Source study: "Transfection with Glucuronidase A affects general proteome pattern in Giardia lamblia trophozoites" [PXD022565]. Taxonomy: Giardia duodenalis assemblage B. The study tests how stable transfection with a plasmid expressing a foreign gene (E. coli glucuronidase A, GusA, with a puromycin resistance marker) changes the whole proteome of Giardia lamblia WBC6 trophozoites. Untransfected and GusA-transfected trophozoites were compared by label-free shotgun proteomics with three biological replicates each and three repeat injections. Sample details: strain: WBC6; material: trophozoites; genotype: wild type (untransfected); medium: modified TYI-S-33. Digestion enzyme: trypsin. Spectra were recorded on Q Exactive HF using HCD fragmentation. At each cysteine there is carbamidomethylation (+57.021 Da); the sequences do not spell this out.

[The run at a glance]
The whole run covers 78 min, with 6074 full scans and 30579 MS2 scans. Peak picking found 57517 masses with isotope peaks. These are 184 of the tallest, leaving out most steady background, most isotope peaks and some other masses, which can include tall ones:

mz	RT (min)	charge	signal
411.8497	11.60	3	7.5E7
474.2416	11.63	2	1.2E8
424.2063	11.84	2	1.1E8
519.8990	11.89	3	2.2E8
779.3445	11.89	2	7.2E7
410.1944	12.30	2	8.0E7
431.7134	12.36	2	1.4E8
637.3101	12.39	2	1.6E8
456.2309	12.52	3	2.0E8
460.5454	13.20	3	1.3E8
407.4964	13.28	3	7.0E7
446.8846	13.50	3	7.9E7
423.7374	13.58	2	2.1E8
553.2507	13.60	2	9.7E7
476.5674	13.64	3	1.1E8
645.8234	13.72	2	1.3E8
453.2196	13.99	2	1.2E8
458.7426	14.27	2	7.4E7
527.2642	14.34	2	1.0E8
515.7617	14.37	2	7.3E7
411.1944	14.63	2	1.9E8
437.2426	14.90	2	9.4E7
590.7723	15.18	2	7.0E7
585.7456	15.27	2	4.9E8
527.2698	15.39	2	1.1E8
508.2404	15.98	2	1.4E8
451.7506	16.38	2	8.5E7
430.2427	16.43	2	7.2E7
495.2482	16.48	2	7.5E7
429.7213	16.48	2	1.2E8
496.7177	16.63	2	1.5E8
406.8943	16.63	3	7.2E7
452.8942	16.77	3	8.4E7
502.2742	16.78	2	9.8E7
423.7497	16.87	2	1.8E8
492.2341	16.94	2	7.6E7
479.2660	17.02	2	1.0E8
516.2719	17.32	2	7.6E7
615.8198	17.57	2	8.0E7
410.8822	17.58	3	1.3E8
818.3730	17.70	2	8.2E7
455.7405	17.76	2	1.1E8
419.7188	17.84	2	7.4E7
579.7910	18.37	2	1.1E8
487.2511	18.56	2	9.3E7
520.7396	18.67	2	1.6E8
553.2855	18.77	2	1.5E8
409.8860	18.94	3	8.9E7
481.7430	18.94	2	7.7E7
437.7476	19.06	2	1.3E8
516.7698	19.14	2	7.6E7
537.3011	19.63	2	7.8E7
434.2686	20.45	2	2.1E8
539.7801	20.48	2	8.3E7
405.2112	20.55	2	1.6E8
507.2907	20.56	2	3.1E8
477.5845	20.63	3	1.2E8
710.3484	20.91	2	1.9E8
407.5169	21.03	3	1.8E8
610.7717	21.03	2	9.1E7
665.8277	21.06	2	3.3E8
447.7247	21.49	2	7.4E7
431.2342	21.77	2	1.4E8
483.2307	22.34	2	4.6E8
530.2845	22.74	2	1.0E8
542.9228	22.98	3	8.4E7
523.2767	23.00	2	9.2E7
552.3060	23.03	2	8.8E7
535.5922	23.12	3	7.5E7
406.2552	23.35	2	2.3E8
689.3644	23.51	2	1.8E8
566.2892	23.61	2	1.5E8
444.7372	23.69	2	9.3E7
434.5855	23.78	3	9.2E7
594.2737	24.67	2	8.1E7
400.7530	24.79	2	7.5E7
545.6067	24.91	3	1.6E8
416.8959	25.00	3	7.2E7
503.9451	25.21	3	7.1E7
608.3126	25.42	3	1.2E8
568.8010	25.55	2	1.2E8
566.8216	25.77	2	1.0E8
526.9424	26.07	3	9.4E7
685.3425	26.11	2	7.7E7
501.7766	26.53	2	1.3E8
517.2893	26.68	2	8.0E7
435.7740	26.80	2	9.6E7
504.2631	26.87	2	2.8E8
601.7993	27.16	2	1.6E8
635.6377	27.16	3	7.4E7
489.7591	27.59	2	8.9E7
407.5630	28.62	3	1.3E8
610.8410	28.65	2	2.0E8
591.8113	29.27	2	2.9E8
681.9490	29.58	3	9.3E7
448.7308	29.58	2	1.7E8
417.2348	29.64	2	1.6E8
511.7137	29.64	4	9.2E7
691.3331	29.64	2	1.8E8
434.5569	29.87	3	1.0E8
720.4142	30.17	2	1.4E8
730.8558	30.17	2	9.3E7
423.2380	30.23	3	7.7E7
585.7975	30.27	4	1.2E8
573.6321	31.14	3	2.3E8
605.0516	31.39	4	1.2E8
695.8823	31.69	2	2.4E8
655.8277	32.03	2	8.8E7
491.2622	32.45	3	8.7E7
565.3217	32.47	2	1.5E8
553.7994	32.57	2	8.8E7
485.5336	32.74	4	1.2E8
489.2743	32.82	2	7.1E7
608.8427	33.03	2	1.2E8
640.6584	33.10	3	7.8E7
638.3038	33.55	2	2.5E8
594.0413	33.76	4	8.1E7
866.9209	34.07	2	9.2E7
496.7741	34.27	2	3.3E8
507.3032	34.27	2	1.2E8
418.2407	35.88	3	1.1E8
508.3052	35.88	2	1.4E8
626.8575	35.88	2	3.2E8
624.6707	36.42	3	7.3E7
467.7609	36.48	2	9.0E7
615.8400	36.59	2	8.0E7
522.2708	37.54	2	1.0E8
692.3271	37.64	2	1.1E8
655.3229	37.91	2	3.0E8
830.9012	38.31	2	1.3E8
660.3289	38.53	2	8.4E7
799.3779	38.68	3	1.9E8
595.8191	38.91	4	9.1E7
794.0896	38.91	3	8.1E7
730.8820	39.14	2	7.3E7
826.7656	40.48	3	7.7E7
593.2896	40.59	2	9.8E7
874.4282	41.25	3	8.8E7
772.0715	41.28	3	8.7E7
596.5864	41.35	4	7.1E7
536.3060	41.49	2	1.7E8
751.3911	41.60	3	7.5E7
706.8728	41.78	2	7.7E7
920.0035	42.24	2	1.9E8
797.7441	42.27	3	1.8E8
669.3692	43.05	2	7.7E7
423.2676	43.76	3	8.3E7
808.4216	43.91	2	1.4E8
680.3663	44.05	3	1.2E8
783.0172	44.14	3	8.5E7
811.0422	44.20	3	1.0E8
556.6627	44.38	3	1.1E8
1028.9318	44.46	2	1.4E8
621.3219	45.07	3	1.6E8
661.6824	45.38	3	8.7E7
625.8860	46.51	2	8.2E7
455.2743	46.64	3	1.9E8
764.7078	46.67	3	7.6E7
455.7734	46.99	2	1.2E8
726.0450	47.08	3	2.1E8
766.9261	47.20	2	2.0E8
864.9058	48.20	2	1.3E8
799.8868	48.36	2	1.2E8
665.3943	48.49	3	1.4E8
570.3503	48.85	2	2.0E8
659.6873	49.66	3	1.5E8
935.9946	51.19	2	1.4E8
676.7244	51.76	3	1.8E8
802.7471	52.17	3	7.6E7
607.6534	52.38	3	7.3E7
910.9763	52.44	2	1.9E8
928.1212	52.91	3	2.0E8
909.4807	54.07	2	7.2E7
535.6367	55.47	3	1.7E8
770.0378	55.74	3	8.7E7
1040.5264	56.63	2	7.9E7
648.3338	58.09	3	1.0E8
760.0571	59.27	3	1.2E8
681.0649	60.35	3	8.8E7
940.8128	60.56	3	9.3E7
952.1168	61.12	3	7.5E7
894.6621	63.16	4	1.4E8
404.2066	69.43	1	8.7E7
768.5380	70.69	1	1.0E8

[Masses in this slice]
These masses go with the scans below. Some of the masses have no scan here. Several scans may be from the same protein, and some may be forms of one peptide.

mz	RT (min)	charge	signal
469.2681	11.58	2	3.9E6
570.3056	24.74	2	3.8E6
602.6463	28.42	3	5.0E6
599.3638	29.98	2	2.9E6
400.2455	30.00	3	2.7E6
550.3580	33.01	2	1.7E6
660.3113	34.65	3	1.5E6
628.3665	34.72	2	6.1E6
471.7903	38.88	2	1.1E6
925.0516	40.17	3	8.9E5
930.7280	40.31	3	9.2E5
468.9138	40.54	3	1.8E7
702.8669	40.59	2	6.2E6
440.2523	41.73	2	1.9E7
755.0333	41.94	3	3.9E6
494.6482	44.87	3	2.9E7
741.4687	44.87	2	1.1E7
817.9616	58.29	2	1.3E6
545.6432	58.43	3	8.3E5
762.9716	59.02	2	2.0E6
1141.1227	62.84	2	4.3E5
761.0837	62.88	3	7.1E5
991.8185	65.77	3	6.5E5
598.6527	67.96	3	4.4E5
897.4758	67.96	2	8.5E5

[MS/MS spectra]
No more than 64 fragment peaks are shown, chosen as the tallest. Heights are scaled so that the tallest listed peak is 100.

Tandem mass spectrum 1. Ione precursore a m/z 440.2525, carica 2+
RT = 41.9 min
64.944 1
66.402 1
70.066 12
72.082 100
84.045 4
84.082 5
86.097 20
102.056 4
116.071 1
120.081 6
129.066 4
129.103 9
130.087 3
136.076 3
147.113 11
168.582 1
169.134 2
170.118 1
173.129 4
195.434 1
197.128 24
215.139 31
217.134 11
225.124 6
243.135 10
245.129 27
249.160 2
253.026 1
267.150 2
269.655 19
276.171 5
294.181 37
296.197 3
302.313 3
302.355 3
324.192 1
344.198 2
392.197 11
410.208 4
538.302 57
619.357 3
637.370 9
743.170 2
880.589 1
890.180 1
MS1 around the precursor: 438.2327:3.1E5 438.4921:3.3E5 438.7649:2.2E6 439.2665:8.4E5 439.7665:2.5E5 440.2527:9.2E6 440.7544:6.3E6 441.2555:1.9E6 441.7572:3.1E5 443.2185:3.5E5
Best hit: EIVPFFK (confidence 0.95)
Peak annotations:
| m/z | ion |
|---|---|
| 72.08 | immonium V |
| 538.30 | y4 |
| 294.18 | y2 |
| 215.14 | a2 |
| 245.13 | int(PF) |
| 197.13 | int(VP) |
| 86.10 | immonium L/I |
| 269.66 | y4^2+ |
| 70.07 | immonium P |
| 217.13 | int(PF-28) |
| 147.11 | y1 |
| 392.20 | int(PFF) |
| 243.14 | b2 |
| 637.37 | y5 |
| 129.10 | y1-18 |
| 120.08 | immonium F |
| 225.12 | b2-18 |
| 84.08 | immonium K-17 |
| 276.17 | y2-18 |
| 84.05 | immonium E-18 |
| 102.06 | a1 |
| 130.09 | y1-17 |
| 344.20 | int(VPF) |
| 169.13 | int(VP-28) |
| 324.19 | b3-18 |

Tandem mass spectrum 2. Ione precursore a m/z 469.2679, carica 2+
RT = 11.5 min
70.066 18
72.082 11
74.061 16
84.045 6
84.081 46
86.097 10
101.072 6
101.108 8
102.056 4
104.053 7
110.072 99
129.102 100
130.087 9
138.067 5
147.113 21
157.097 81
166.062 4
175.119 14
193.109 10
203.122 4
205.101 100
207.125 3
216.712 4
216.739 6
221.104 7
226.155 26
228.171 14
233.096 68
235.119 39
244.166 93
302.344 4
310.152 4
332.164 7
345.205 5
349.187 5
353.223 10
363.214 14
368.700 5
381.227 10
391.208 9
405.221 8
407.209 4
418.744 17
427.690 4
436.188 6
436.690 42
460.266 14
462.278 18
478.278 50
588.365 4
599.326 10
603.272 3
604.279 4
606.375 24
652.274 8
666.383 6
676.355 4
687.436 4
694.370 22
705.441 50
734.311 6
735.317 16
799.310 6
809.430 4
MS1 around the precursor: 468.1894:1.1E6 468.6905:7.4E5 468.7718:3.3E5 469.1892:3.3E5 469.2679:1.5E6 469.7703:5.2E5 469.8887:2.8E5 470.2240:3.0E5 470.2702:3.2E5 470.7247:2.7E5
Best hit: TMVKPHPK (confidence 0.99)
Peak annotations:
| m/z | ion |
|---|---|
| 205.10 | a2 |
| 129.10 | y1-18 |
| 110.07 | immonium H |
| 244.17 | y2 |
| 233.10 | b2 |
| 478.28 | y4 |
| 705.44 | y6 |
| 84.08 | immonium K-17 |
| 235.12 | int(PH) |
| 226.16 | y2-18 |
| 606.38 | y5 |
| 694.37 | b6 |
| 147.11 | y1 |
| 70.07 | immonium P |
| 418.74 | y7^2+ |
| 74.06 | a1 |
| 228.17 | int(VK) |
| 363.21 | y3-18 |
| 460.27 | y4-18 |
| 72.08 | immonium V |
| 381.23 | y3 |
| 353.22 | y6^2+ |
| 130.09 | y1-17 |
| 101.11 | immonium K |
| 332.16 | b3 |
| 104.05 | immonium M |
| 676.36 | b6-18 |
| 207.13 | int(PH-28) |

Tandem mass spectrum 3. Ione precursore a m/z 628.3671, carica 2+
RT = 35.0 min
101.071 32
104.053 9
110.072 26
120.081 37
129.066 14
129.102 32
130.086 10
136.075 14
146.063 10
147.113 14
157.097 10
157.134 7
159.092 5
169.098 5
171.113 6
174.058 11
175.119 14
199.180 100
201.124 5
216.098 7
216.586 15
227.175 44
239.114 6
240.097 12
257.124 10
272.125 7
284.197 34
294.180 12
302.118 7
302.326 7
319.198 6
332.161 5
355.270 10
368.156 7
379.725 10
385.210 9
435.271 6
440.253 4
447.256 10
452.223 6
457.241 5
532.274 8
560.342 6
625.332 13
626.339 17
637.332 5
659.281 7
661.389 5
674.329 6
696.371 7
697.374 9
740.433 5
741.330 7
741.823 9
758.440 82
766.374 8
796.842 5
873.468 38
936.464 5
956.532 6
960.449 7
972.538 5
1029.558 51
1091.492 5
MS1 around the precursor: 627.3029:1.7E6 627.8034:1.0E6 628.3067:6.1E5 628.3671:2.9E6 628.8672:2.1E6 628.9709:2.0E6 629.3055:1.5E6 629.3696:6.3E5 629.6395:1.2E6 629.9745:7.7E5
Best hit: LLGVDPTLQTAK (confidence 0.99)
Peak annotations:
| m/z | ion |
|---|---|
| 199.18 | a2 |
| 758.44 | y7 |
| 1029.56 | y10 |
| 227.18 | b2 |
| 873.47 | y8 |
| 284.20 | b3 |
| 101.07 | immonium Q |
| 129.10 | y1-18 |
| 147.11 | y1 |
| 157.10 | int(GV) |
| 379.73 | y7^2+ |
| 447.26 | y4 |
| 130.09 | y1-17 |
| 385.21 | int(LGVD) |
| 272.13 | int(GVD) |
| 319.20 | y3 |
| 560.34 | y5 |
| 171.11 | int(LG) |
| 740.43 | y7-18 |
| 661.39 | y6 |
| 201.12 | y2-17 |
| 972.54 | y9 |
| 440.25 | int(PTLQ) |

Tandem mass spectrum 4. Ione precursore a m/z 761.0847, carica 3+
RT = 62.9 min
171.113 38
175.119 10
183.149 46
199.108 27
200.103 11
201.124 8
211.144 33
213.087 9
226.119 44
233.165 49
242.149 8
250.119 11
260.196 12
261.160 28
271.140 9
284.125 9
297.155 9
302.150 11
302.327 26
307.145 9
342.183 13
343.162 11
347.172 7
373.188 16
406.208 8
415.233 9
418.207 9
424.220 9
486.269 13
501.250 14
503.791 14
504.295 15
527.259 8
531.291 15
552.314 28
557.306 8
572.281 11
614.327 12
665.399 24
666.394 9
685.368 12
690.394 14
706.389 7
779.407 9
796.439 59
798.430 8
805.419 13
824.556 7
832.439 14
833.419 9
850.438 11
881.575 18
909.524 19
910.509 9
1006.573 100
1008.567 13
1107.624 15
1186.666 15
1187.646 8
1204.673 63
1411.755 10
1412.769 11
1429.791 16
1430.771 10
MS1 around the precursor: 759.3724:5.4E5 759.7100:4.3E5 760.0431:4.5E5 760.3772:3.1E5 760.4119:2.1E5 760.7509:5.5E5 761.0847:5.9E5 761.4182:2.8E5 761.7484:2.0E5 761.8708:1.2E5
Best hit: FLAGAAFTAPGAPTPIMIYLTR via the M+2 peak (confidence 0.99)
Peak annotations:
| m/z | ion |
|---|---|
| 1006.57 | y8 |
| 1204.67 | y10 |
| 796.44 | y6 |
| 233.17 | a2 |
| 183.15 | int(PI-28) |
| 226.12 | int(APG) |
| 171.11 | int(PT-28) |
| 211.14 | int(PI) |
| 261.16 | b2 |
| 552.31 | y4 |
| 199.11 | int(PT) |
| 665.40 | y5 |
| 909.52 | y7 |
| 1429.79 | y13 |
| 531.29 | b6 |
| 1107.62 | y9 |
| 1186.67 | y10-18 |
| 504.30 | y8^2+ 13C |
| 832.44 | b9-18 |
| 503.79 | y8^2+ |
| 342.18 | int(PIM) |
| 200.10 | int(AGA) |
| 1412.77 | y13-17 |
| 175.12 | y1 |
| 779.41 | b8 |
| 424.22 | int(PGAPT) |
| 297.16 | int(APGA) |
| 271.14 | int(AGAA) |
| 242.15 | int(LAG) |
| 1187.65 | y10-17 |
| 347.17 | int(GAAF) |
| 706.39 | y13-18^2+ |

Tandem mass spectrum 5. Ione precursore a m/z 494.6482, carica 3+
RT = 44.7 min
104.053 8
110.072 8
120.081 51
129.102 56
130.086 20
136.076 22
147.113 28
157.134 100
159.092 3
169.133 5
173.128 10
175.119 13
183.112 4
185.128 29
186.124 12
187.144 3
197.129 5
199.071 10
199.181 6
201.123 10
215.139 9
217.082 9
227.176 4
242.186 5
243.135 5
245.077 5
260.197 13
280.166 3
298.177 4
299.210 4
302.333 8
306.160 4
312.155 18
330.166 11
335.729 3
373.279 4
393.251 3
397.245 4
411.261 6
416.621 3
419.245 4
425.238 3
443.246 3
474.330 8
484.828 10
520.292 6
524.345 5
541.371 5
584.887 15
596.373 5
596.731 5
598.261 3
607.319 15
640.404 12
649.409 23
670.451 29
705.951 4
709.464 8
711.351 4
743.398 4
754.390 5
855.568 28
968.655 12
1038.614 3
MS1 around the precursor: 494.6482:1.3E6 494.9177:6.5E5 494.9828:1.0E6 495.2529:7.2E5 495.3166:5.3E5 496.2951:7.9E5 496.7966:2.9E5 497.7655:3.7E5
Best hit: ALESLLGKPVTLLK (confidence 0.99)
Peak annotations:
| m/z | ion |
|---|---|
| 157.13 | a2 |
| 129.10 | y1-18 |
| 185.13 | b2 |
| 670.45 | y6 |
| 147.11 | y1 |
| 855.57 | y8 |
| 649.41 | y12^2+ |
| 130.09 | y1-17 |
| 312.16 | int(LES-18) |
| 584.89 | y11^2+ |
| 260.20 | y2 |
| 640.40 | y12-18^2+ |
| 186.12 | int(GK) |
| 968.66 | y9 |
| 330.17 | int(LES) |
| 173.13 | int(SL-28) |
| 199.07 | int(ES-18) |
| 484.83 | y9^2+ |
| 201.12 | int(SL) |
| 217.08 | int(ES) |
| 215.14 | int(TL) |
| 474.33 | y4 |
| 199.18 | int(LL-28) |
| 411.26 | int(PVTL) |
| 242.19 | y2-18 |
| 524.35 | int(PVTLL) |
| 169.13 | int(PV-28) |
| 243.14 | int(LE) |
| 541.37 | y10^2+ |
| 197.13 | int(PV) |
| 227.18 | int(LL) |
| 705.95 | y13^2+ |
| 299.21 | int(LGK) |
| 183.11 | int(SL-18) |
| 298.18 | int(PVT) |
| 373.28 | y3 |
| 335.73 | y6^2+ |
| 280.17 | int(PVT-18) |
| 187.14 | y3^2+ |

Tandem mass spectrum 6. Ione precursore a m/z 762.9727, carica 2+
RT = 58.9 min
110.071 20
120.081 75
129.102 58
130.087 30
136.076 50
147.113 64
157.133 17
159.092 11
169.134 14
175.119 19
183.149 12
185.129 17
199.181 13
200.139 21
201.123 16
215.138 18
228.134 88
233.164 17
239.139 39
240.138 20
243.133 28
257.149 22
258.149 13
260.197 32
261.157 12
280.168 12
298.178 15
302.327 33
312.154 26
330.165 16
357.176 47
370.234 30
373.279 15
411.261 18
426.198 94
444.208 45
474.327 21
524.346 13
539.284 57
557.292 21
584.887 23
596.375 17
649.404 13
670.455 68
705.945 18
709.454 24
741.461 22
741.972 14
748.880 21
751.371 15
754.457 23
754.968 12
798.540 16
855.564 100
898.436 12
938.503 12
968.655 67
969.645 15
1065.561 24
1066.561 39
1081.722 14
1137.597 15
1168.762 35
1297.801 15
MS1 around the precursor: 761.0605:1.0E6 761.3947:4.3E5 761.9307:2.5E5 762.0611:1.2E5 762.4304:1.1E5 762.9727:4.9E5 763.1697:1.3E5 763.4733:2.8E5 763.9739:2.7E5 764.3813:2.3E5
Relative to scan 5, the neutral mass is about 43.01 Da heavier. Shared peaks include that scan's y3, y4, y6, y8, y9, y11^2+, y12^2+ and y13^2+. Shifted by that mass: scan 5's b2 to 228.13.
Best hit: (carb)-ALESLLGKPVTLLK (confidence 0.90)
Peak annotations:
| m/z | ion |
|---|---|
| 855.56 | y8 |
| 426.20 | b4-18 |
| 228.13 | b2 |
| 670.46 | y6 |
| 968.66 | y9 |
| 147.11 | y1 |
| 129.10 | y1-18 |
| 539.28 | b5-18 |
| 357.18 | b3 |
| 444.21 | b4 |
| 1168.76 | y11 |
| 260.20 | y2 |
| 130.09 | y1-17 |
| 243.13 | int(LE) |
| 312.15 | int(LES-18) |
| 584.89 | y11^2+ |
| 754.46 | parent-17^2+ |
| 474.33 | y4 |
| 200.14 | a2 |
| 557.29 | b5 |
| 705.95 | y13^2+ |
| 215.14 | int(TL) |
| 411.26 | int(PVTL) |
| 330.17 | int(LES) |
| 798.54 | y7 |
| 201.12 | int(SL) |
| 1297.80 | y12 |
| 298.18 | int(PVT) |
| 373.28 | y3 |
| 1081.72 | y10 |
| 524.35 | int(PVTLL) |
| 649.40 | y12^2+ |
| 280.17 | int(PVT-18) |

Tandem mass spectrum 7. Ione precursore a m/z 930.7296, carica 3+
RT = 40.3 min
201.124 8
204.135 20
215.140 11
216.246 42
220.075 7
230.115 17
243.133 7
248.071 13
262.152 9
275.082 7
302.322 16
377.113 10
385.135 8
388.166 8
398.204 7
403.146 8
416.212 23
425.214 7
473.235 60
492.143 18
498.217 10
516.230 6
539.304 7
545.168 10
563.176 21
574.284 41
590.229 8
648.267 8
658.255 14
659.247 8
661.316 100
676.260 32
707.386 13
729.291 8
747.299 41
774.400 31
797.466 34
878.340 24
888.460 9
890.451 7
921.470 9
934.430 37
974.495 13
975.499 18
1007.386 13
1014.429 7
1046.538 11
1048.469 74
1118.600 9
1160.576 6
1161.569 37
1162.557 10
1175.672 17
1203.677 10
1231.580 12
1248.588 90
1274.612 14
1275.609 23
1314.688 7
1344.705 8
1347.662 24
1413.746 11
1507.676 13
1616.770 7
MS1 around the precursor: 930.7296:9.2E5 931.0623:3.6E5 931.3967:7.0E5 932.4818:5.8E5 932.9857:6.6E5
Best hit: CSEDALAM(ox)EDGSCVSLNCISTGPDGK via the M+1 peak (confidence 0.90)
Peak annotations:
| m/z | ion |
|---|---|
| 661.32 | y7 |
| 1248.59 | y12 |
| 1048.47 | y10 |
| 473.24 | y5 |
| 747.30 | b7 |
| 574.28 | y6 |
| 934.43 | y9 |
| 1161.57 | y11 |
| 676.26 | b6 |
| 774.40 | y8 |
| 1347.66 | y13 |
| 416.21 | y4 |
| 563.18 | b5 |
| 204.14 | y2 |
| 492.14 | b4 |
| 658.26 | b6-18 |
| 248.07 | b2 |
| 1507.68 | y14 |
| 377.11 | b3 |
| 545.17 | b5-18 |
| 729.29 | b7-18 |
| 201.12 | int(SL) |
| 388.17 | int(LNC) |
| 648.27 | a6 |
| 403.15 | int(SEDA) |
| 398.20 | y4-18 |
| 275.08 | int(NC) |
| 220.08 | a2 |
| 516.23 | y10-17^2+ |

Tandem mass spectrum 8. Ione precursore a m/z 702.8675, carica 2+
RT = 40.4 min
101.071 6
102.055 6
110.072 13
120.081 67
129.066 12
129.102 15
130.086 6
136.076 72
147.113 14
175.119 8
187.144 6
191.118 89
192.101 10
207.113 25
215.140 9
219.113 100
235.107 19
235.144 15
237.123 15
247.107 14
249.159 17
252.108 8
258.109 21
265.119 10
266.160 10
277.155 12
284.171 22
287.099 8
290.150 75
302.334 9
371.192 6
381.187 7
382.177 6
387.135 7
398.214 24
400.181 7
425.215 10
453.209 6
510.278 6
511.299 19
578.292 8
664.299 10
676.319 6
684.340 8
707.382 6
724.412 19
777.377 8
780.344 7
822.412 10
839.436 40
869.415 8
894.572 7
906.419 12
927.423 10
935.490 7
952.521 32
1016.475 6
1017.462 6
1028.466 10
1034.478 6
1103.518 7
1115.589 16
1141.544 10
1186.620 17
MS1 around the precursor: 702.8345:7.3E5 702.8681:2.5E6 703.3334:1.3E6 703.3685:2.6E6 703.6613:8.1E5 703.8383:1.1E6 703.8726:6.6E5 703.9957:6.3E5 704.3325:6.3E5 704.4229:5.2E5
Best hit: AFAYLDNVLNHK (confidence 0.99)
Peak annotations:
| m/z | ion |
|---|---|
| 219.11 | b2 |
| 191.12 | a2 |
| 290.15 | b3 |
| 136.08 | immonium Y |
| 120.08 | immonium F |
| 839.44 | y7 |
| 952.52 | y8 |
| 207.11 | int(AY-28) |
| 398.21 | y3 |
| 284.17 | y2 |
| 511.30 | y4 |
| 724.41 | y6 |
| 235.11 | int(AY) |
| 1186.62 | y10 |
| 249.16 | int(YL-28) |
| 1115.59 | y9 |
| 129.10 | y1-18 |
| 147.11 | y1 |
| 110.07 | immonium H |
| 277.16 | int(YL) |
| 822.41 | y7-17 |
| 425.22 | a4 |
| 266.16 | y2-18 |
| 252.11 | int(NH) |
| 381.19 | y3-17 |
| 935.49 | y8-17 |
| 707.38 | y6-17 |
| 130.09 | y1-17 |
| 382.18 | int(FAY) |
| 453.21 | b4 |

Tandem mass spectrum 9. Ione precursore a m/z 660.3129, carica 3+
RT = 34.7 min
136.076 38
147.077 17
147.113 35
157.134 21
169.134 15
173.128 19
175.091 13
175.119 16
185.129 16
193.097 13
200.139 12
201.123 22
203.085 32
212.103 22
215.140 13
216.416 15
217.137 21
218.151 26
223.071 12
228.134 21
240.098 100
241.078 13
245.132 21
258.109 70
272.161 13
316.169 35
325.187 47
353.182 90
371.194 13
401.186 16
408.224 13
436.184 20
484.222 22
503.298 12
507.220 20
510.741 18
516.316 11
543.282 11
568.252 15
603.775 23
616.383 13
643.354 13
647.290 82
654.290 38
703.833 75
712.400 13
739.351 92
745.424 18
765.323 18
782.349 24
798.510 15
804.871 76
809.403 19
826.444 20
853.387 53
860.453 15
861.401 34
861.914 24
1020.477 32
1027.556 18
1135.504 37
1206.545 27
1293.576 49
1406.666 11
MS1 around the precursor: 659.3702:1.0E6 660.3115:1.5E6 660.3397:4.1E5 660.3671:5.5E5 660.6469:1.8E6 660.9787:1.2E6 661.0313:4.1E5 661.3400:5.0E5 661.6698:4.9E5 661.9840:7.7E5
Best hit: EQIMALSADCDELREAK (confidence 0.99)
Peak annotations:
| m/z | ion |
|---|---|
| 240.10 | b2-18 |
| 739.35 | y13^2+ |
| 353.18 | b3-18 |
| 647.29 | y11^2+ |
| 804.87 | y14^2+ |
| 703.83 | y12^2+ |
| 258.11 | b2 |
| 1293.58 | y11 |
| 1135.50 | y9 |
| 316.17 | int(IMA) |
| 147.11 | y1 |
| 1020.48 | y8 |
| 203.09 | int(MA) |
| 1206.55 | y10 |
| 218.15 | y2 |
| 603.78 | y10^2+ |
| 484.22 | b4-18 |
| 201.12 | y2-17 |
| 217.14 | int(IM-28) |
| 245.13 | int(IM) |
| 157.13 | int(AL-28) |
| 510.74 | y8^2+ |
| 745.42 | y6 |
| 185.13 | int(AL) |
| 860.45 | y7 |
| 568.25 | y9^2+ |
| 272.16 | int(ALS) |
| 371.19 | b3 |
| 616.38 | y5 |
| 175.09 | int(MA-28) |
| 241.08 | b2-17 |
| 503.30 | y4 |
| 200.14 | y2-18 |
| 1406.67 | y12 |
Probably mixed in: GKNVLLSGSGNVAQFACEK [z=3] - y3 436.18, y4 507.22, y5 654.29, y6 782.35, y7 853.39, b11 1027.56

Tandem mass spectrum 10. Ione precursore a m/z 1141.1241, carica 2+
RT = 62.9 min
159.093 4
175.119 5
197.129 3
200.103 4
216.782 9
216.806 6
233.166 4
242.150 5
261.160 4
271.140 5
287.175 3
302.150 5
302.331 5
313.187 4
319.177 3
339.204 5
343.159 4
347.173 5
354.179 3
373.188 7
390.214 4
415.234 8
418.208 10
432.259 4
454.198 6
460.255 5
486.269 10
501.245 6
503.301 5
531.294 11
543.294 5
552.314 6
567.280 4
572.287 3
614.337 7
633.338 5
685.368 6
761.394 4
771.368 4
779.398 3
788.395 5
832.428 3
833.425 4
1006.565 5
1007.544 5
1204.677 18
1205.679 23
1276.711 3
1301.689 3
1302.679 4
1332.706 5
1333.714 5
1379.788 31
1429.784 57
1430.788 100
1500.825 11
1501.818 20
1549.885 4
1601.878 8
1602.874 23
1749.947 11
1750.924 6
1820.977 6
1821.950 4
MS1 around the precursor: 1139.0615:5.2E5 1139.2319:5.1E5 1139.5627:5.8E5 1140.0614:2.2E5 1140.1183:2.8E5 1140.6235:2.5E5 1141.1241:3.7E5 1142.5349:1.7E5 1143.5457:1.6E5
Best hit: FLAGAAFTAPGAPTPIMIYLTR via the M+2 peak (confidence 0.90)
Peak annotations:
| m/z | ion |
|---|---|
| 1430.79 | y13 13C |
| 1429.78 | y13 |
| 1602.87 | y15 13C |
| 1205.68 | y10 13C |
| 1501.82 | y14 13C |
| 1204.68 | y10 |
| 1500.83 | y14 |
| 531.29 | b6 |
| 1601.88 | y15 |
| 552.31 | y4 |
| 271.14 | int(AGAA) |
| 460.26 | b5 |
| 503.30 | a6 |
| 175.12 | y1 |
| 242.15 | int(LAG) |
| 347.17 | int(GAAF) |
| 1006.57 | y8 |
| 432.26 | a5 |
| 833.43 | b9-18 13C |
| 261.16 | b2 |
| 761.39 | b8-18 |
| 313.19 | int(LAGA) |
| 233.17 | a2 |
| 200.10 | int(AGA) |
| 779.40 | b8 |
| 832.43 | b9-18 |

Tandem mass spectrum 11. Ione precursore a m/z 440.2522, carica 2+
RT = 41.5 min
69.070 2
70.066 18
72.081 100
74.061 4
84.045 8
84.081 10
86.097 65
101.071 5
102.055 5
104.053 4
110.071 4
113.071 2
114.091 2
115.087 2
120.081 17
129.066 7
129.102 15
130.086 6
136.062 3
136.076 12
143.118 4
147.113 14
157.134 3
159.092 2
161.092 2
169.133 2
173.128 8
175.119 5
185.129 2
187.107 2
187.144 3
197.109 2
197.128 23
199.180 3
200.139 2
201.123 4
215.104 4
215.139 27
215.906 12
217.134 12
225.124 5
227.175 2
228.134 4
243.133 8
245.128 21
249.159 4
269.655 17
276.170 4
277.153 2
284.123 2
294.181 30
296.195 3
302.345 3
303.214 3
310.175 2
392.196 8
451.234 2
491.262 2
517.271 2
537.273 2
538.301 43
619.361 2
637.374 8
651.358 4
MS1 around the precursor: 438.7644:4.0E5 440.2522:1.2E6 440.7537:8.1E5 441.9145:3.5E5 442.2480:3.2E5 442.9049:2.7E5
Same precursor as scan 1 and at about the same time. Shared peaks include that scan's b2, y1, y2, y4, y4^2+ and y5.
Best hit: EIVPFFK (confidence 0.85)
Peak annotations:
| m/z | ion |
|---|---|
| 72.08 | immonium V |
| 86.10 | immonium L/I |
| 538.30 | y4 |
| 294.18 | y2 |
| 215.14 | a2 |
| 197.13 | int(VP) |
| 245.13 | int(PF) |
| 70.07 | immonium P |
| 269.66 | y4^2+ |
| 120.08 | immonium F |
| 129.10 | y1-18 |
| 147.11 | y1 |
| 217.13 | int(PF-28) |
| 84.08 | immonium K-17 |
| 392.20 | int(PFF) |
| 84.05 | immonium E-18 |
| 637.37 | y5 |
| 243.13 | b2 |
| 130.09 | y1-17 |
| 225.12 | b2-18 |
| 102.06 | a1 |
| 276.17 | y2-18 |
| 169.13 | int(VP-28) |
| 491.26 | int(VPFF) |
| 277.15 | y2-17 |

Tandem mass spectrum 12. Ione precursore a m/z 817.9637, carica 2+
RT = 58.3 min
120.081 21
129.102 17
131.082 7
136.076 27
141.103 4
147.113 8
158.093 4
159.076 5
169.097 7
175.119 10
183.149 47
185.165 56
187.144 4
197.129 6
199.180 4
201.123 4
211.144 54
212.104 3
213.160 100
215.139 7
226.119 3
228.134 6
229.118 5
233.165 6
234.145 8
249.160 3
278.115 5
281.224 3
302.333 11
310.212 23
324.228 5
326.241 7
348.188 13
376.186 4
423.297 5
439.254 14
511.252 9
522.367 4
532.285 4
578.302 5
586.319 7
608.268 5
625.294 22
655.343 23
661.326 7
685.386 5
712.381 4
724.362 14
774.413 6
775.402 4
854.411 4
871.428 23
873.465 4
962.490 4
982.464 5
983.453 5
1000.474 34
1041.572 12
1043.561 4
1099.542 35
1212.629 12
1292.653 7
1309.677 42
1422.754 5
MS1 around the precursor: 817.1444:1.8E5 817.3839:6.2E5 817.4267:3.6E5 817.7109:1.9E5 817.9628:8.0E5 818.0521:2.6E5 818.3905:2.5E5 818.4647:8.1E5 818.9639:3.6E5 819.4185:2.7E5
Best hit: VLLPLVEFVNYNSK (confidence 0.99)
Peak annotations:
| m/z | ion |
|---|---|
| 213.16 | b2 |
| 185.17 | a2 |
| 211.14 | int(LP) |
| 183.15 | int(LP-28) |
| 1309.68 | y11 |
| 1099.54 | y9 |
| 1000.47 | y8 |
| 136.08 | immonium Y |
| 871.43 | y7 |
| 310.21 | int(PLV) |
| 655.34 | y11^2+ |
| 625.29 | y5 |
| 120.08 | immonium F |
| 129.10 | y1-18 |
| 439.25 | int(PLVE) |
| 724.36 | y6 |
| 348.19 | y3 |
| 1212.63 | y10 |
| 511.25 | y4 |
| 234.15 | y2 |
| 147.11 | y1 |
| 586.32 | int(PLVEF) |
| 326.24 | b3 |
| 1292.65 | y11-17 |
| 982.46 | y8-18 |
| 983.45 | y8-17 |
| 278.12 | int(NY) |
| 423.30 | b4 |
| 608.27 | y5-17 |
| 1422.75 | y12 |
| 324.23 | int(LLP) |
| 229.12 | int(VE) |
| 376.19 | int(VEF) |
| 201.12 | int(VE-28) |
| 854.41 | y7-17 |

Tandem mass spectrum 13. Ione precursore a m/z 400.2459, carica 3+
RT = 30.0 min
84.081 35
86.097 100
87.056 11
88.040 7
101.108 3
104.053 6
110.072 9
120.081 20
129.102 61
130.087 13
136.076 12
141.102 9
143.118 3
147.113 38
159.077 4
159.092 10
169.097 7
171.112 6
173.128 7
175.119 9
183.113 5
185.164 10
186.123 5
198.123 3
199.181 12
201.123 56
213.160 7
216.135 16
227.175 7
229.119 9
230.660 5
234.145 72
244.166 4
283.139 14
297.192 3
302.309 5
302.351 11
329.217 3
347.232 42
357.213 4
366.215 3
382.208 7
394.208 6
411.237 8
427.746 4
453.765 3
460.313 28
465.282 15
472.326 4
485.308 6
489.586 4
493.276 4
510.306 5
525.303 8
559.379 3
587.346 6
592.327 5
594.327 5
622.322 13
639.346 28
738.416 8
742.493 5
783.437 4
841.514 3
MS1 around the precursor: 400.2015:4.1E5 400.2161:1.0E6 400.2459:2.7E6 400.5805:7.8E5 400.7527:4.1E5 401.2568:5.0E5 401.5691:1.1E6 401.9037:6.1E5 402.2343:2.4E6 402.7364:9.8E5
Best hit: DLKPANVLISK via the M+1 peak (confidence 0.99)
Peak annotations:
| m/z | ion |
|---|---|
| 86.10 | immonium L/I |
| 234.15 | y2 |
| 129.10 | y1-18 |
| 201.12 | a2 |
| 347.23 | y3 |
| 147.11 | y1 |
| 84.08 | immonium K-17 |
| 460.31 | y4 |
| 639.35 | b6 |
| 216.14 | y2-18 |
| 283.14 | int(PAN) |
| 130.09 | y1-17 |
| 622.32 | b6-17 |
| 199.18 | int(LI-28) |
| 87.06 | immonium N |
| 185.16 | int(VL-28) |
| 141.10 | int(PA-28) |
| 229.12 | b2 |
| 738.42 | b7 |
| 525.30 | b5 |
| 411.24 | int(KPAN) |
| 382.21 | int(PANV) |
| 213.16 | int(VL) |
| 169.10 | int(PA) |
| 88.04 | a1 |
| 227.18 | int(LI) |
| 485.31 | y9^2+ |
| 230.66 | y4^2+ |
| 357.21 | b3 |
| 101.11 | immonium K |
| 841.51 | y8 |
| 559.38 | y5 |
| 297.19 | int(KPA) |
| 329.22 | a3 |

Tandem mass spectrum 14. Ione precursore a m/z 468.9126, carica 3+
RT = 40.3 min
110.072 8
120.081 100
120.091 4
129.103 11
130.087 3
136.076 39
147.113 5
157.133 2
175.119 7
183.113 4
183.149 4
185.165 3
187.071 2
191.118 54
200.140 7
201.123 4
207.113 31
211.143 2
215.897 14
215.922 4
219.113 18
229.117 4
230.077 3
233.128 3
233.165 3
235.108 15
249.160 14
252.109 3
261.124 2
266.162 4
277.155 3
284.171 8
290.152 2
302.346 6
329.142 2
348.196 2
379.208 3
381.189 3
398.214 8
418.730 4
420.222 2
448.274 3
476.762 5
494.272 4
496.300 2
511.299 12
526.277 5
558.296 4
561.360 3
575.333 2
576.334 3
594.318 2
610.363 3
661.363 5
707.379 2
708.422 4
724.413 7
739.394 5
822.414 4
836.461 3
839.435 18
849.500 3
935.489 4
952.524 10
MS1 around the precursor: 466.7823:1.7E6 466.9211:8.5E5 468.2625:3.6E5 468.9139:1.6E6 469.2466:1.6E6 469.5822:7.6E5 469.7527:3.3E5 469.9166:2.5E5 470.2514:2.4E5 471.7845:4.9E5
The same neutral mass as scan 8, at another charge and at about the same time. The peaks in common include that scan's b3, y1, y2, y3, y4, y6, y7 and y8.
Best hit: AFAYLDNVLNHK (confidence 0.99)
Peak annotations:
| m/z | ion |
|---|---|
| 120.08 | immonium F |
| 191.12 | a2 |
| 136.08 | immonium Y |
| 207.11 | int(AY-28) |
| 839.44 | y7 |
| 219.11 | b2 |
| 235.11 | int(AY) |
| 249.16 | int(YL-28) |
| 511.30 | y4 |
| 129.10 | y1-18 |
| 952.52 | y8 |
| 110.07 | immonium H |
| 284.17 | y2 |
| 398.21 | y3 |
| 724.41 | y6 |
| 147.11 | y1 |
| 476.76 | y8^2+ |
| 201.12 | int(LD-28) |
| 822.41 | y7-17 |
| 558.30 | y9^2+ |
| 494.27 | y4-17 |
| 935.49 | y8-17 |
| 266.16 | y2-18 |
| 229.12 | int(LD) |
| 130.09 | y1-17 |
| 277.16 | int(YL) |
| 610.36 | y5 |
| 252.11 | int(NH) |
| 381.19 | y3-17 |
| 707.38 | y6-17 |
| 420.22 | y7^2+ |
| 290.15 | b3 |
Probably mixed in: GGDPTKPILFFGR [z=3] - y1 175.12, b3 230.08, y3 379.21, y4 526.28, y7 849.50

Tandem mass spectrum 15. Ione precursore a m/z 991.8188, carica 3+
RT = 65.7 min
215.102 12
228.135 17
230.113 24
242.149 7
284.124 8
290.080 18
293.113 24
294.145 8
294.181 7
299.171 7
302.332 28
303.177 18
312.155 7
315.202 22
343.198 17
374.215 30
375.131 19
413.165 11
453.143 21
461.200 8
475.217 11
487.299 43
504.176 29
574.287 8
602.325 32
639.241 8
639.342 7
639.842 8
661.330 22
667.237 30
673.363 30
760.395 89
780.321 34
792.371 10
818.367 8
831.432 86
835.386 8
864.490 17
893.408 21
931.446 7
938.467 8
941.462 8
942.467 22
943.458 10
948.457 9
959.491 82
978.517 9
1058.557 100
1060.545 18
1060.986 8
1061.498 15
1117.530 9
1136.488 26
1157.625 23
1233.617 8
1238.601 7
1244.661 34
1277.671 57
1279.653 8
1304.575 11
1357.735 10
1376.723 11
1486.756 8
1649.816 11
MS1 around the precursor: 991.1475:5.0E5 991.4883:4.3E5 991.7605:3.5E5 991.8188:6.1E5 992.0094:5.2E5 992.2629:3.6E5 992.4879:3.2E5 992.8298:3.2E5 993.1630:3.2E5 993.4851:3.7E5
Best hit: DVCEYLLNESVYELSVVQASADIAQR via the M+2 peak (confidence 0.99)
Peak annotations:
| m/z | ion |
|---|---|
| 1058.56 | y10 |
| 760.40 | y7 |
| 831.43 | y8 |
| 959.49 | y9 |
| 487.30 | y4 |
| 780.32 | b6 |
| 1244.66 | y12 |
| 602.33 | y5 |
| 374.22 | y3 |
| 673.36 | y6 |
| 667.24 | b5 |
| 504.18 | b4 |
| 1136.49 | b9 |
| 293.11 | int(EY) |
| 230.11 | int(ASA) |
| 1157.63 | y11 |
| 942.47 | y9-17 |
| 893.41 | b7 |
| 453.14 | int(CEY) |
| 375.13 | b3 |
| 303.18 | y2 |
| 290.08 | int(CE) |
| 228.14 | int(LN) |
| 215.10 | b2 |
| 1304.58 | b11-18 |
| 1357.74 | y13 |
| 639.24 | a5 |
| 299.17 | int(VQA) |

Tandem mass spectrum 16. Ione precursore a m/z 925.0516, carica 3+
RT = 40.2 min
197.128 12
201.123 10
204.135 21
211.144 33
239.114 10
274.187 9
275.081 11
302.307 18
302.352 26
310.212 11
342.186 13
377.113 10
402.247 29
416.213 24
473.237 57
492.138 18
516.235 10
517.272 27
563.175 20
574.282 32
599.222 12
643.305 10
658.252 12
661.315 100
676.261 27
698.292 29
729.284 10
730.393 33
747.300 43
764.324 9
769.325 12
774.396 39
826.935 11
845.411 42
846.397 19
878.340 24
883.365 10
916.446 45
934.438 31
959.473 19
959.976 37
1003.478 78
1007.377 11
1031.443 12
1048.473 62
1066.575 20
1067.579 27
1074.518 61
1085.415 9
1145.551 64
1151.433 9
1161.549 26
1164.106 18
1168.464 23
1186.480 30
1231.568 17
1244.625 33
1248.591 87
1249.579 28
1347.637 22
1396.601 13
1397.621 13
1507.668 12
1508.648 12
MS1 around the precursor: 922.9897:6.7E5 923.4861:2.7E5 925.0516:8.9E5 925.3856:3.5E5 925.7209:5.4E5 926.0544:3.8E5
Best hit: CSEDALAMEDGSCVSLNCISTGPDGK (confidence 0.99)
Peak annotations:
| m/z | ion |
|---|---|
| 661.32 | y7 |
| 1248.59 | y12 |
| 1048.47 | y10 |
| 473.24 | y5 |
| 747.30 | b7 |
| 774.40 | y8 |
| 574.28 | y6 |
| 934.44 | y9 |
| 676.26 | b6 |
| 1161.55 | y11 |
| 878.34 | b8 |
| 416.21 | y4 |
| 1347.64 | y13 |
| 204.14 | y2 |
| 563.18 | b5 |
| 492.14 | b4 |
| 1231.57 | y12-17 |
| 1031.44 | y10-17 |
| 658.25 | b6-18 |
| 1507.67 | y14 |
| 275.08 | int(NC) |
| 1007.38 | b9 |
| 377.11 | b3 |
| 643.31 | y7-18 |
| 516.24 | y10-17^2+ |
| 201.12 | int(SL) |
| 729.28 | b7-18 |

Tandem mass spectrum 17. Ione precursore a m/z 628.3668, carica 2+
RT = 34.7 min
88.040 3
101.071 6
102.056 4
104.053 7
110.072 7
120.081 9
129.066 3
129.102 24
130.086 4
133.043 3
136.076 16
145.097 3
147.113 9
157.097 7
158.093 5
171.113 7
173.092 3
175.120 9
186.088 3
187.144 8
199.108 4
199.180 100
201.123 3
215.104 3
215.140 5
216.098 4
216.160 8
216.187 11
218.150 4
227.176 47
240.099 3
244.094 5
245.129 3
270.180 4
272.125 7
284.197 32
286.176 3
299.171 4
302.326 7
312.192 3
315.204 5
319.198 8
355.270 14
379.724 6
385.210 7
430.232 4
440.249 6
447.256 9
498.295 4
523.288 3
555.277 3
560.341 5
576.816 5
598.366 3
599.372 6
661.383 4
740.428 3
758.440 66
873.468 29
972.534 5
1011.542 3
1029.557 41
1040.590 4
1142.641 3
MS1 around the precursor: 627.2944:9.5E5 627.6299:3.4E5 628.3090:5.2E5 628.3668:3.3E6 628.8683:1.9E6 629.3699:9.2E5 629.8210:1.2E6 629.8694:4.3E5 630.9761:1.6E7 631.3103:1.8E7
Same precursor as scan 3 and at about the same time. The peaks in common include that scan's y4, y5, y6, y7, y7^2+, y8, y9 and y10.
Best hit: LLGVDPTLQTAK (confidence 0.99)
Peak annotations:
| m/z | ion |
|---|---|
| 199.18 | a2 |
| 758.44 | y7 |
| 227.18 | b2 |
| 1029.56 | y10 |
| 284.20 | b3 |
| 873.47 | y8 |
| 129.10 | y1-18 |
| 147.11 | y1 |
| 447.26 | y4 |
| 319.20 | y3 |
| 187.14 | int(TL-28) |
| 157.10 | int(GV) |
| 385.21 | int(LGVD) |
| 171.11 | int(LG) |
| 272.13 | int(GVD) |
| 379.72 | y7^2+ |
| 101.07 | immonium Q |
| 440.25 | int(PTLQ) |
| 560.34 | y5 |
| 215.14 | int(TL) |
| 972.53 | y9 |
| 218.15 | y2 |
| 498.30 | b5 |
| 199.11 | int(PT) |
| 270.18 | int(LGV) |
| 130.09 | y1-17 |
| 661.38 | y6 |
| 430.23 | y4-17 |
| 201.12 | y2-17 |
| 1011.54 | y10-18 |
| 145.10 | int(TA-28) |
| 173.09 | int(TA) |
| 215.10 | int(VD) |
| 740.43 | y7-18 |
| 312.19 | int(PTL) |
| 1142.64 | y11 |
| 88.04 | immonium D |

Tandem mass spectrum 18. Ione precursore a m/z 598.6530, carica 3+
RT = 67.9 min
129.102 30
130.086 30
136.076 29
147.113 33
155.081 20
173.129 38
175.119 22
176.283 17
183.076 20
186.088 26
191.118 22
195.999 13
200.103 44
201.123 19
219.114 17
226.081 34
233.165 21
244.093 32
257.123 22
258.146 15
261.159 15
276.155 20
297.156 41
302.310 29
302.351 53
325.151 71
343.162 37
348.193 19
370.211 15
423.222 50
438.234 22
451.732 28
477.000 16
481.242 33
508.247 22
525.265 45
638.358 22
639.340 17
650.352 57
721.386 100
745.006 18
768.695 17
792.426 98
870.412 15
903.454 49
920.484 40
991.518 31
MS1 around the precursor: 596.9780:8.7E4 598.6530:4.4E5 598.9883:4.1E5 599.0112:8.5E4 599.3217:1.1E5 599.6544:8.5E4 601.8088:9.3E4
Best hit: ENVLSLFAQAANLFEK (confidence 0.99)
Peak annotations:
| m/z | ion |
|---|---|
| 721.39 | y6 |
| 792.43 | y7 |
| 325.15 | b3-18 |
| 650.35 | y5 |
| 423.22 | y3 |
| 903.45 | y8-17 |
| 525.27 | b5-18 |
| 200.10 | int(AQ) |
| 920.48 | y8 |
| 173.13 | int(LS-28) |
| 343.16 | b3 |
| 226.08 | b2-18 |
| 147.11 | y1 |
| 244.09 | b2 |
| 991.52 | y9 |
| 129.10 | y1-18 |
| 130.09 | y1-17 |
| 186.09 | int(AN) |
| 191.12 | int(FA-28) |
| 438.23 | b4-18 |
| 257.12 | int(AAN) |
| 638.36 | b6-18 |
| 233.17 | int(LF-28) |
| 276.16 | y2 |
| 348.19 | int(SLF) |
| 201.12 | int(LS) |
| 639.34 | b6-17 |
| 219.11 | int(FA) |
| 258.15 | y2-18 |
| 370.21 | int(AANL) |
| 261.16 | int(LF) |

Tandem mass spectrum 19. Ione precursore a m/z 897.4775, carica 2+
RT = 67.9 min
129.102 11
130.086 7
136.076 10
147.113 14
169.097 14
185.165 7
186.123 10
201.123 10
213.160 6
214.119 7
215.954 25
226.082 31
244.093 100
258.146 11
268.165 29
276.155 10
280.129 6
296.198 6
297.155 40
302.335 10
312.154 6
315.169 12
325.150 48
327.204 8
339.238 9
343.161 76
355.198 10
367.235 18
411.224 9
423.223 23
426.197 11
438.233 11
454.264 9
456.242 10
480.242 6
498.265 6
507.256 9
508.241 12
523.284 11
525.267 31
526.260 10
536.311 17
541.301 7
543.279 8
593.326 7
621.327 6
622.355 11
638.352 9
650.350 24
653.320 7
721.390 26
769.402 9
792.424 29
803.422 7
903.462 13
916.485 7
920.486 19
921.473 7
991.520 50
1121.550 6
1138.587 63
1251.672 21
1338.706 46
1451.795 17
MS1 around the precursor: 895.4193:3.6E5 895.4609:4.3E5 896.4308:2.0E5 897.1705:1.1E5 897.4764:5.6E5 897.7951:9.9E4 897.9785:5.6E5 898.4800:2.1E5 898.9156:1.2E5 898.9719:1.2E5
Same neutral mass as scan 18, in a different charge state and at about the same time. Recurring here: that scan's y1, y2, y3, y5, y6, y7, y8 and y9.
Best hit: ENVLSLFAQAANLFEK (confidence 0.99)
Peak annotations:
| m/z | ion |
|---|---|
| 244.09 | b2 |
| 343.16 | b3 |
| 1138.59 | y10 |
| 991.52 | y9 |
| 325.15 | b3-18 |
| 1338.71 | y12 |
| 525.27 | b5-18 |
| 226.08 | b2-18 |
| 792.42 | y7 |
| 721.39 | y6 |
| 650.35 | y5 |
| 423.22 | y3 |
| 1251.67 | y11 |
| 920.49 | y8 |
| 1451.80 | y13 |
| 536.31 | y4 |
| 147.11 | y1 |
| 903.46 | y8-17 |
| 315.17 | a3 |
| 438.23 | b4-18 |
| 258.15 | y2-18 |
| 129.10 | y1-18 |
| 201.12 | int(LS) |
| 186.12 | int(NV-28) |
| 276.16 | y2 |
| 456.24 | b4 |
| 638.35 | b6-18 |
| 543.28 | b5 |
| 327.20 | int(NVL) |
| 130.09 | y1-17 |
| 214.12 | int(NV) |
| 803.42 | b7 |
| 185.17 | int(VL-28) |
| 213.16 | int(VL) |

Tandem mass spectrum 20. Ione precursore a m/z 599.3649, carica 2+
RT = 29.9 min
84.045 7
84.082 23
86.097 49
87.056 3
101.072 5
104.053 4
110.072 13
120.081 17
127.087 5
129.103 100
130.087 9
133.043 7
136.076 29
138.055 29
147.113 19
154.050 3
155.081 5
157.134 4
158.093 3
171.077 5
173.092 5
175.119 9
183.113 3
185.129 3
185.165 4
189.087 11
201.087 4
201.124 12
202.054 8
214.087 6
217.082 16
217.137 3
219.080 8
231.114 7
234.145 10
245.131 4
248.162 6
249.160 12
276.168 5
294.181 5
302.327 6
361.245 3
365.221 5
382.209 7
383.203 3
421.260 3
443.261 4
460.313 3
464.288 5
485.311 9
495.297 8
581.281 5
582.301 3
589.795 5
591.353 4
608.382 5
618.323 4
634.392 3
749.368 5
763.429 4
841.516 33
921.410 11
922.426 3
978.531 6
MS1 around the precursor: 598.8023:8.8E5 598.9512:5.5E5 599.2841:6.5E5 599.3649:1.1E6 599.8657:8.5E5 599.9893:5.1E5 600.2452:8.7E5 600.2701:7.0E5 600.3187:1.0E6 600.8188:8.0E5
Best hit: DLKPANVLISK (confidence 0.99)
Peak annotations:
| m/z | ion |
|---|---|
| 129.10 | y1-18 |
| 86.10 | immonium L/I |
| 841.52 | y8 |
| 84.08 | immonium K-17 |
| 147.11 | y1 |
| 201.12 | a2 |
| 234.15 | y2 |
| 485.31 | y9^2+ |
| 130.09 | y1-17 |
| 495.30 | int(PANVL) |
| 382.21 | int(PANV) |
| 608.38 | int(PANVLI) |
| 87.06 | immonium N |
| 421.26 | y8^2+ |
| 460.31 | y4 |

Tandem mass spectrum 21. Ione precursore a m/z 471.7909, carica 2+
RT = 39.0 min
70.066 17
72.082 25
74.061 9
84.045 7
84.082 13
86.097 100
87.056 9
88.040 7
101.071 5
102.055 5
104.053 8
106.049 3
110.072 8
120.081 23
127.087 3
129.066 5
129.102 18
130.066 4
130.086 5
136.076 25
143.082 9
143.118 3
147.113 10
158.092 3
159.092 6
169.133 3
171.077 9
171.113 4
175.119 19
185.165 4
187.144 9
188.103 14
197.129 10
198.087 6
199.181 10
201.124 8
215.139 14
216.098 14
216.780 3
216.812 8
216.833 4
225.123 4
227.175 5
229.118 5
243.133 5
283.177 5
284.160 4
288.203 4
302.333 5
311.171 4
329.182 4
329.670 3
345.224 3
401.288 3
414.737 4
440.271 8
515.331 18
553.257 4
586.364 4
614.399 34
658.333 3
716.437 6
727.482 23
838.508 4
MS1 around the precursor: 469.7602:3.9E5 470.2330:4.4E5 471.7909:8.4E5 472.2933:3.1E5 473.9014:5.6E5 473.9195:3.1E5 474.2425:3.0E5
Best hit: NTLVNLLR (confidence 0.99)
Peak annotations:
| m/z | ion |
|---|---|
| 86.10 | immonium L/I |
| 614.40 | y5 |
| 72.08 | immonium V |
| 727.48 | y6 |
| 175.12 | y1 |
| 515.33 | y4 |
| 188.10 | a2 |
| 216.10 | b2 |
| 215.14 | int(TL) |
| 199.18 | int(LL-28) |
| 197.13 | int(TL-18) |
| 187.14 | int(TL-28) |
| 87.06 | a1 |
| 74.06 | immonium T |
| 198.09 | b2-18 |
| 227.18 | int(LL) |
| 311.17 | b3-18 |
| 288.20 | y2 |
| 329.18 | b3 |
| 401.29 | y3 |
| 158.09 | y1-17 |

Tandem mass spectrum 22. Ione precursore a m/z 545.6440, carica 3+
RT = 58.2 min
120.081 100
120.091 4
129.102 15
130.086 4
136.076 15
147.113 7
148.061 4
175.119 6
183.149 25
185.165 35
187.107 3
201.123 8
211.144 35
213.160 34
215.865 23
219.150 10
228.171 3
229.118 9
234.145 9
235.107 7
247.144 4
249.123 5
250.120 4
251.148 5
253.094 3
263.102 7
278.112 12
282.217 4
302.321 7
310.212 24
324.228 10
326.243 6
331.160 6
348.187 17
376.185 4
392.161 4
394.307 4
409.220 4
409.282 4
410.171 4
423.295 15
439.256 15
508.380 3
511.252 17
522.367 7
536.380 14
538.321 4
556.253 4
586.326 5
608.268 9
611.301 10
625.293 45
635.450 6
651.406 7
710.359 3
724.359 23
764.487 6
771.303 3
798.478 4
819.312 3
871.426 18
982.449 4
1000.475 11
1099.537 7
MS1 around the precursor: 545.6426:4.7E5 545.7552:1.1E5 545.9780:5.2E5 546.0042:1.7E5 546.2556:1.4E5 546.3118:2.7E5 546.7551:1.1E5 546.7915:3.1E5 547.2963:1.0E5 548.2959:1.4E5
The same neutral mass as scan 12, in a different charge state and at about the same time. Recurring here: that scan's y2, y3, y4, y5, y6, y7, y8 and y9.
Best hit: VLLPLVEFVNYNSK (confidence 0.99)
Peak annotations:
| m/z | ion |
|---|---|
| 120.08 | immonium F |
| 625.29 | y5 |
| 211.14 | int(LP) |
| 185.17 | a2 |
| 213.16 | b2 |
| 183.15 | int(LP-28) |
| 310.21 | int(PLV) |
| 724.36 | y6 |
| 871.43 | y7 |
| 511.25 | y4 |
| 348.19 | y3 |
| 136.08 | immonium Y |
| 129.10 | y1-18 |
| 439.26 | int(PLVE) |
| 423.30 | b4 |
| 536.38 | b5 |
| 278.11 | int(NY) |
| 1000.48 | y8 |
| 324.23 | int(LLP) |
| 219.15 | int(FV-28) |
| 234.15 | y2 |
| 229.12 | int(VE) |
| 608.27 | y5-17 |
| 201.12 | int(VE-28) |
| 147.11 | y1 |
| 1099.54 | y9 |
| 331.16 | y3-17 |
| 635.45 | b6 |
| 764.49 | b7 |
| 326.24 | b3 |
| 586.33 | int(PLVEF) |
| 376.19 | int(VEF) |
| 250.12 | int(NY-28) |
| 982.45 | y8-18 |
| 130.09 | y1-17 |
| 247.14 | int(FV) |

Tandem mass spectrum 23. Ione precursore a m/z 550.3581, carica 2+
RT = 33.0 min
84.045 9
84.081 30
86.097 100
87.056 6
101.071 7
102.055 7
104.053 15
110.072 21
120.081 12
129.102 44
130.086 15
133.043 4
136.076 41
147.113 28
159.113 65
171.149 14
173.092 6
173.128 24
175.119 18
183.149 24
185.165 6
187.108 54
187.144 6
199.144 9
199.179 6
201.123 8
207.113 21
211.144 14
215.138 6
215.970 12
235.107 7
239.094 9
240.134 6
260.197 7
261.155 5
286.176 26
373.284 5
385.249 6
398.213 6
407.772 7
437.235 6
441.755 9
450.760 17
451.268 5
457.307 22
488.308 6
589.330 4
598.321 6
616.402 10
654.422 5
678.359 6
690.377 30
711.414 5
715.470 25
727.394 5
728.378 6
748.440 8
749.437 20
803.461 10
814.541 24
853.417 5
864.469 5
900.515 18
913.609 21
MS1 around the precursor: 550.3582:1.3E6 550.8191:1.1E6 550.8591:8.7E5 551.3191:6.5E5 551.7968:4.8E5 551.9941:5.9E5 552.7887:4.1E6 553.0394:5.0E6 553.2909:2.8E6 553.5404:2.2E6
Best hit: SVVVVKDILK (confidence 0.99)
Peak annotations:
| m/z | ion |
|---|---|
| 86.10 | immonium L/I |
| 159.11 | a2 |
| 187.11 | b2 |
| 129.10 | y1-18 |
| 84.08 | immonium K-17 |
| 147.11 | y1 |
| 286.18 | b3 |
| 715.47 | y6 |
| 814.54 | y7 |
| 457.31 | y8^2+ |
| 913.61 | y8 |
| 130.09 | y1-17 |
| 171.15 | int(VV-28) |
| 616.40 | y5 |
| 199.14 | int(VV) |
| 407.77 | y7^2+ |
| 260.20 | y2 |
| 488.31 | y4 |
| 385.25 | b4 |
| 373.28 | y3 |
Probably mixed in: SLPLTESVVR [z=2] - y1 175.12, b2 201.12, y5 589.33, y6 690.38, b7 728.38, y7 803.46, y8 900.52

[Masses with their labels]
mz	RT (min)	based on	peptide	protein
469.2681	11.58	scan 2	TMVKPHPK	-
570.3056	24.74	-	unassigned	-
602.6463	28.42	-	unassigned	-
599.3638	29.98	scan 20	DLKPANVLISK	-
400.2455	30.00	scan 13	DLKPANVLISK via the M+1 peak	-
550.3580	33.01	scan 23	SVVVVKDILK	LSU ribosomal protein L22P/L17 (A0A132NU24)
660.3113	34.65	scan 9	EQIMALSADCDELREAK	-
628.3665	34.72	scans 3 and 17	LLGVDPTLQTAK	-
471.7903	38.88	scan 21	NTLVNLLR	-
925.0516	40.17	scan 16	CSEDALAMEDGSCVSLNCISTGPDGK	-
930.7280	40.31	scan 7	CSEDALAM(ox)EDGSCVSLNCISTGPDGK via the M+1 peak	-
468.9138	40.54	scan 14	AFAYLDNVLNHK	LSU ribosomal protein L22P/L17 (A0A132NU24)
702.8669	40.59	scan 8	AFAYLDNVLNHK	LSU ribosomal protein L22P/L17 (A0A132NU24)
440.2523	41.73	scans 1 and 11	EIVPFFK	LSU ribosomal protein L22P/L17 (A0A132NU24)
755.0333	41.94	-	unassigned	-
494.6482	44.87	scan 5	ALESLLGKPVTLLK	-
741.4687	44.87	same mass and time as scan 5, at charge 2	ALESLLGKPVTLLK	-
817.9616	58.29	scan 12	VLLPLVEFVNYNSK	-
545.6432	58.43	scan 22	VLLPLVEFVNYNSK	-
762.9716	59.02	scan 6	(carb)-ALESLLGKPVTLLK	-
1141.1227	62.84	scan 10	FLAGAAFTAPGAPTPIMIYLTR via the M+2 peak	-
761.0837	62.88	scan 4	FLAGAAFTAPGAPTPIMIYLTR via the M+2 peak	-
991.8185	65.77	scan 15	DVCEYLLNESVYELSVVQASADIAQR via the M+2 peak	-
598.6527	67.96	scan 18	ENVLSLFAQAANLFEK	-
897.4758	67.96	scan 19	ENVLSLFAQAANLFEK	-

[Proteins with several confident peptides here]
- Scans 1, 8, 11, 14 and 23: 3 peptides of LSU ribosomal protein L22P/L17 (QR46_2412, A0A132NU24). These scans cover residues 43-61 and 86-95 of its 164 residues.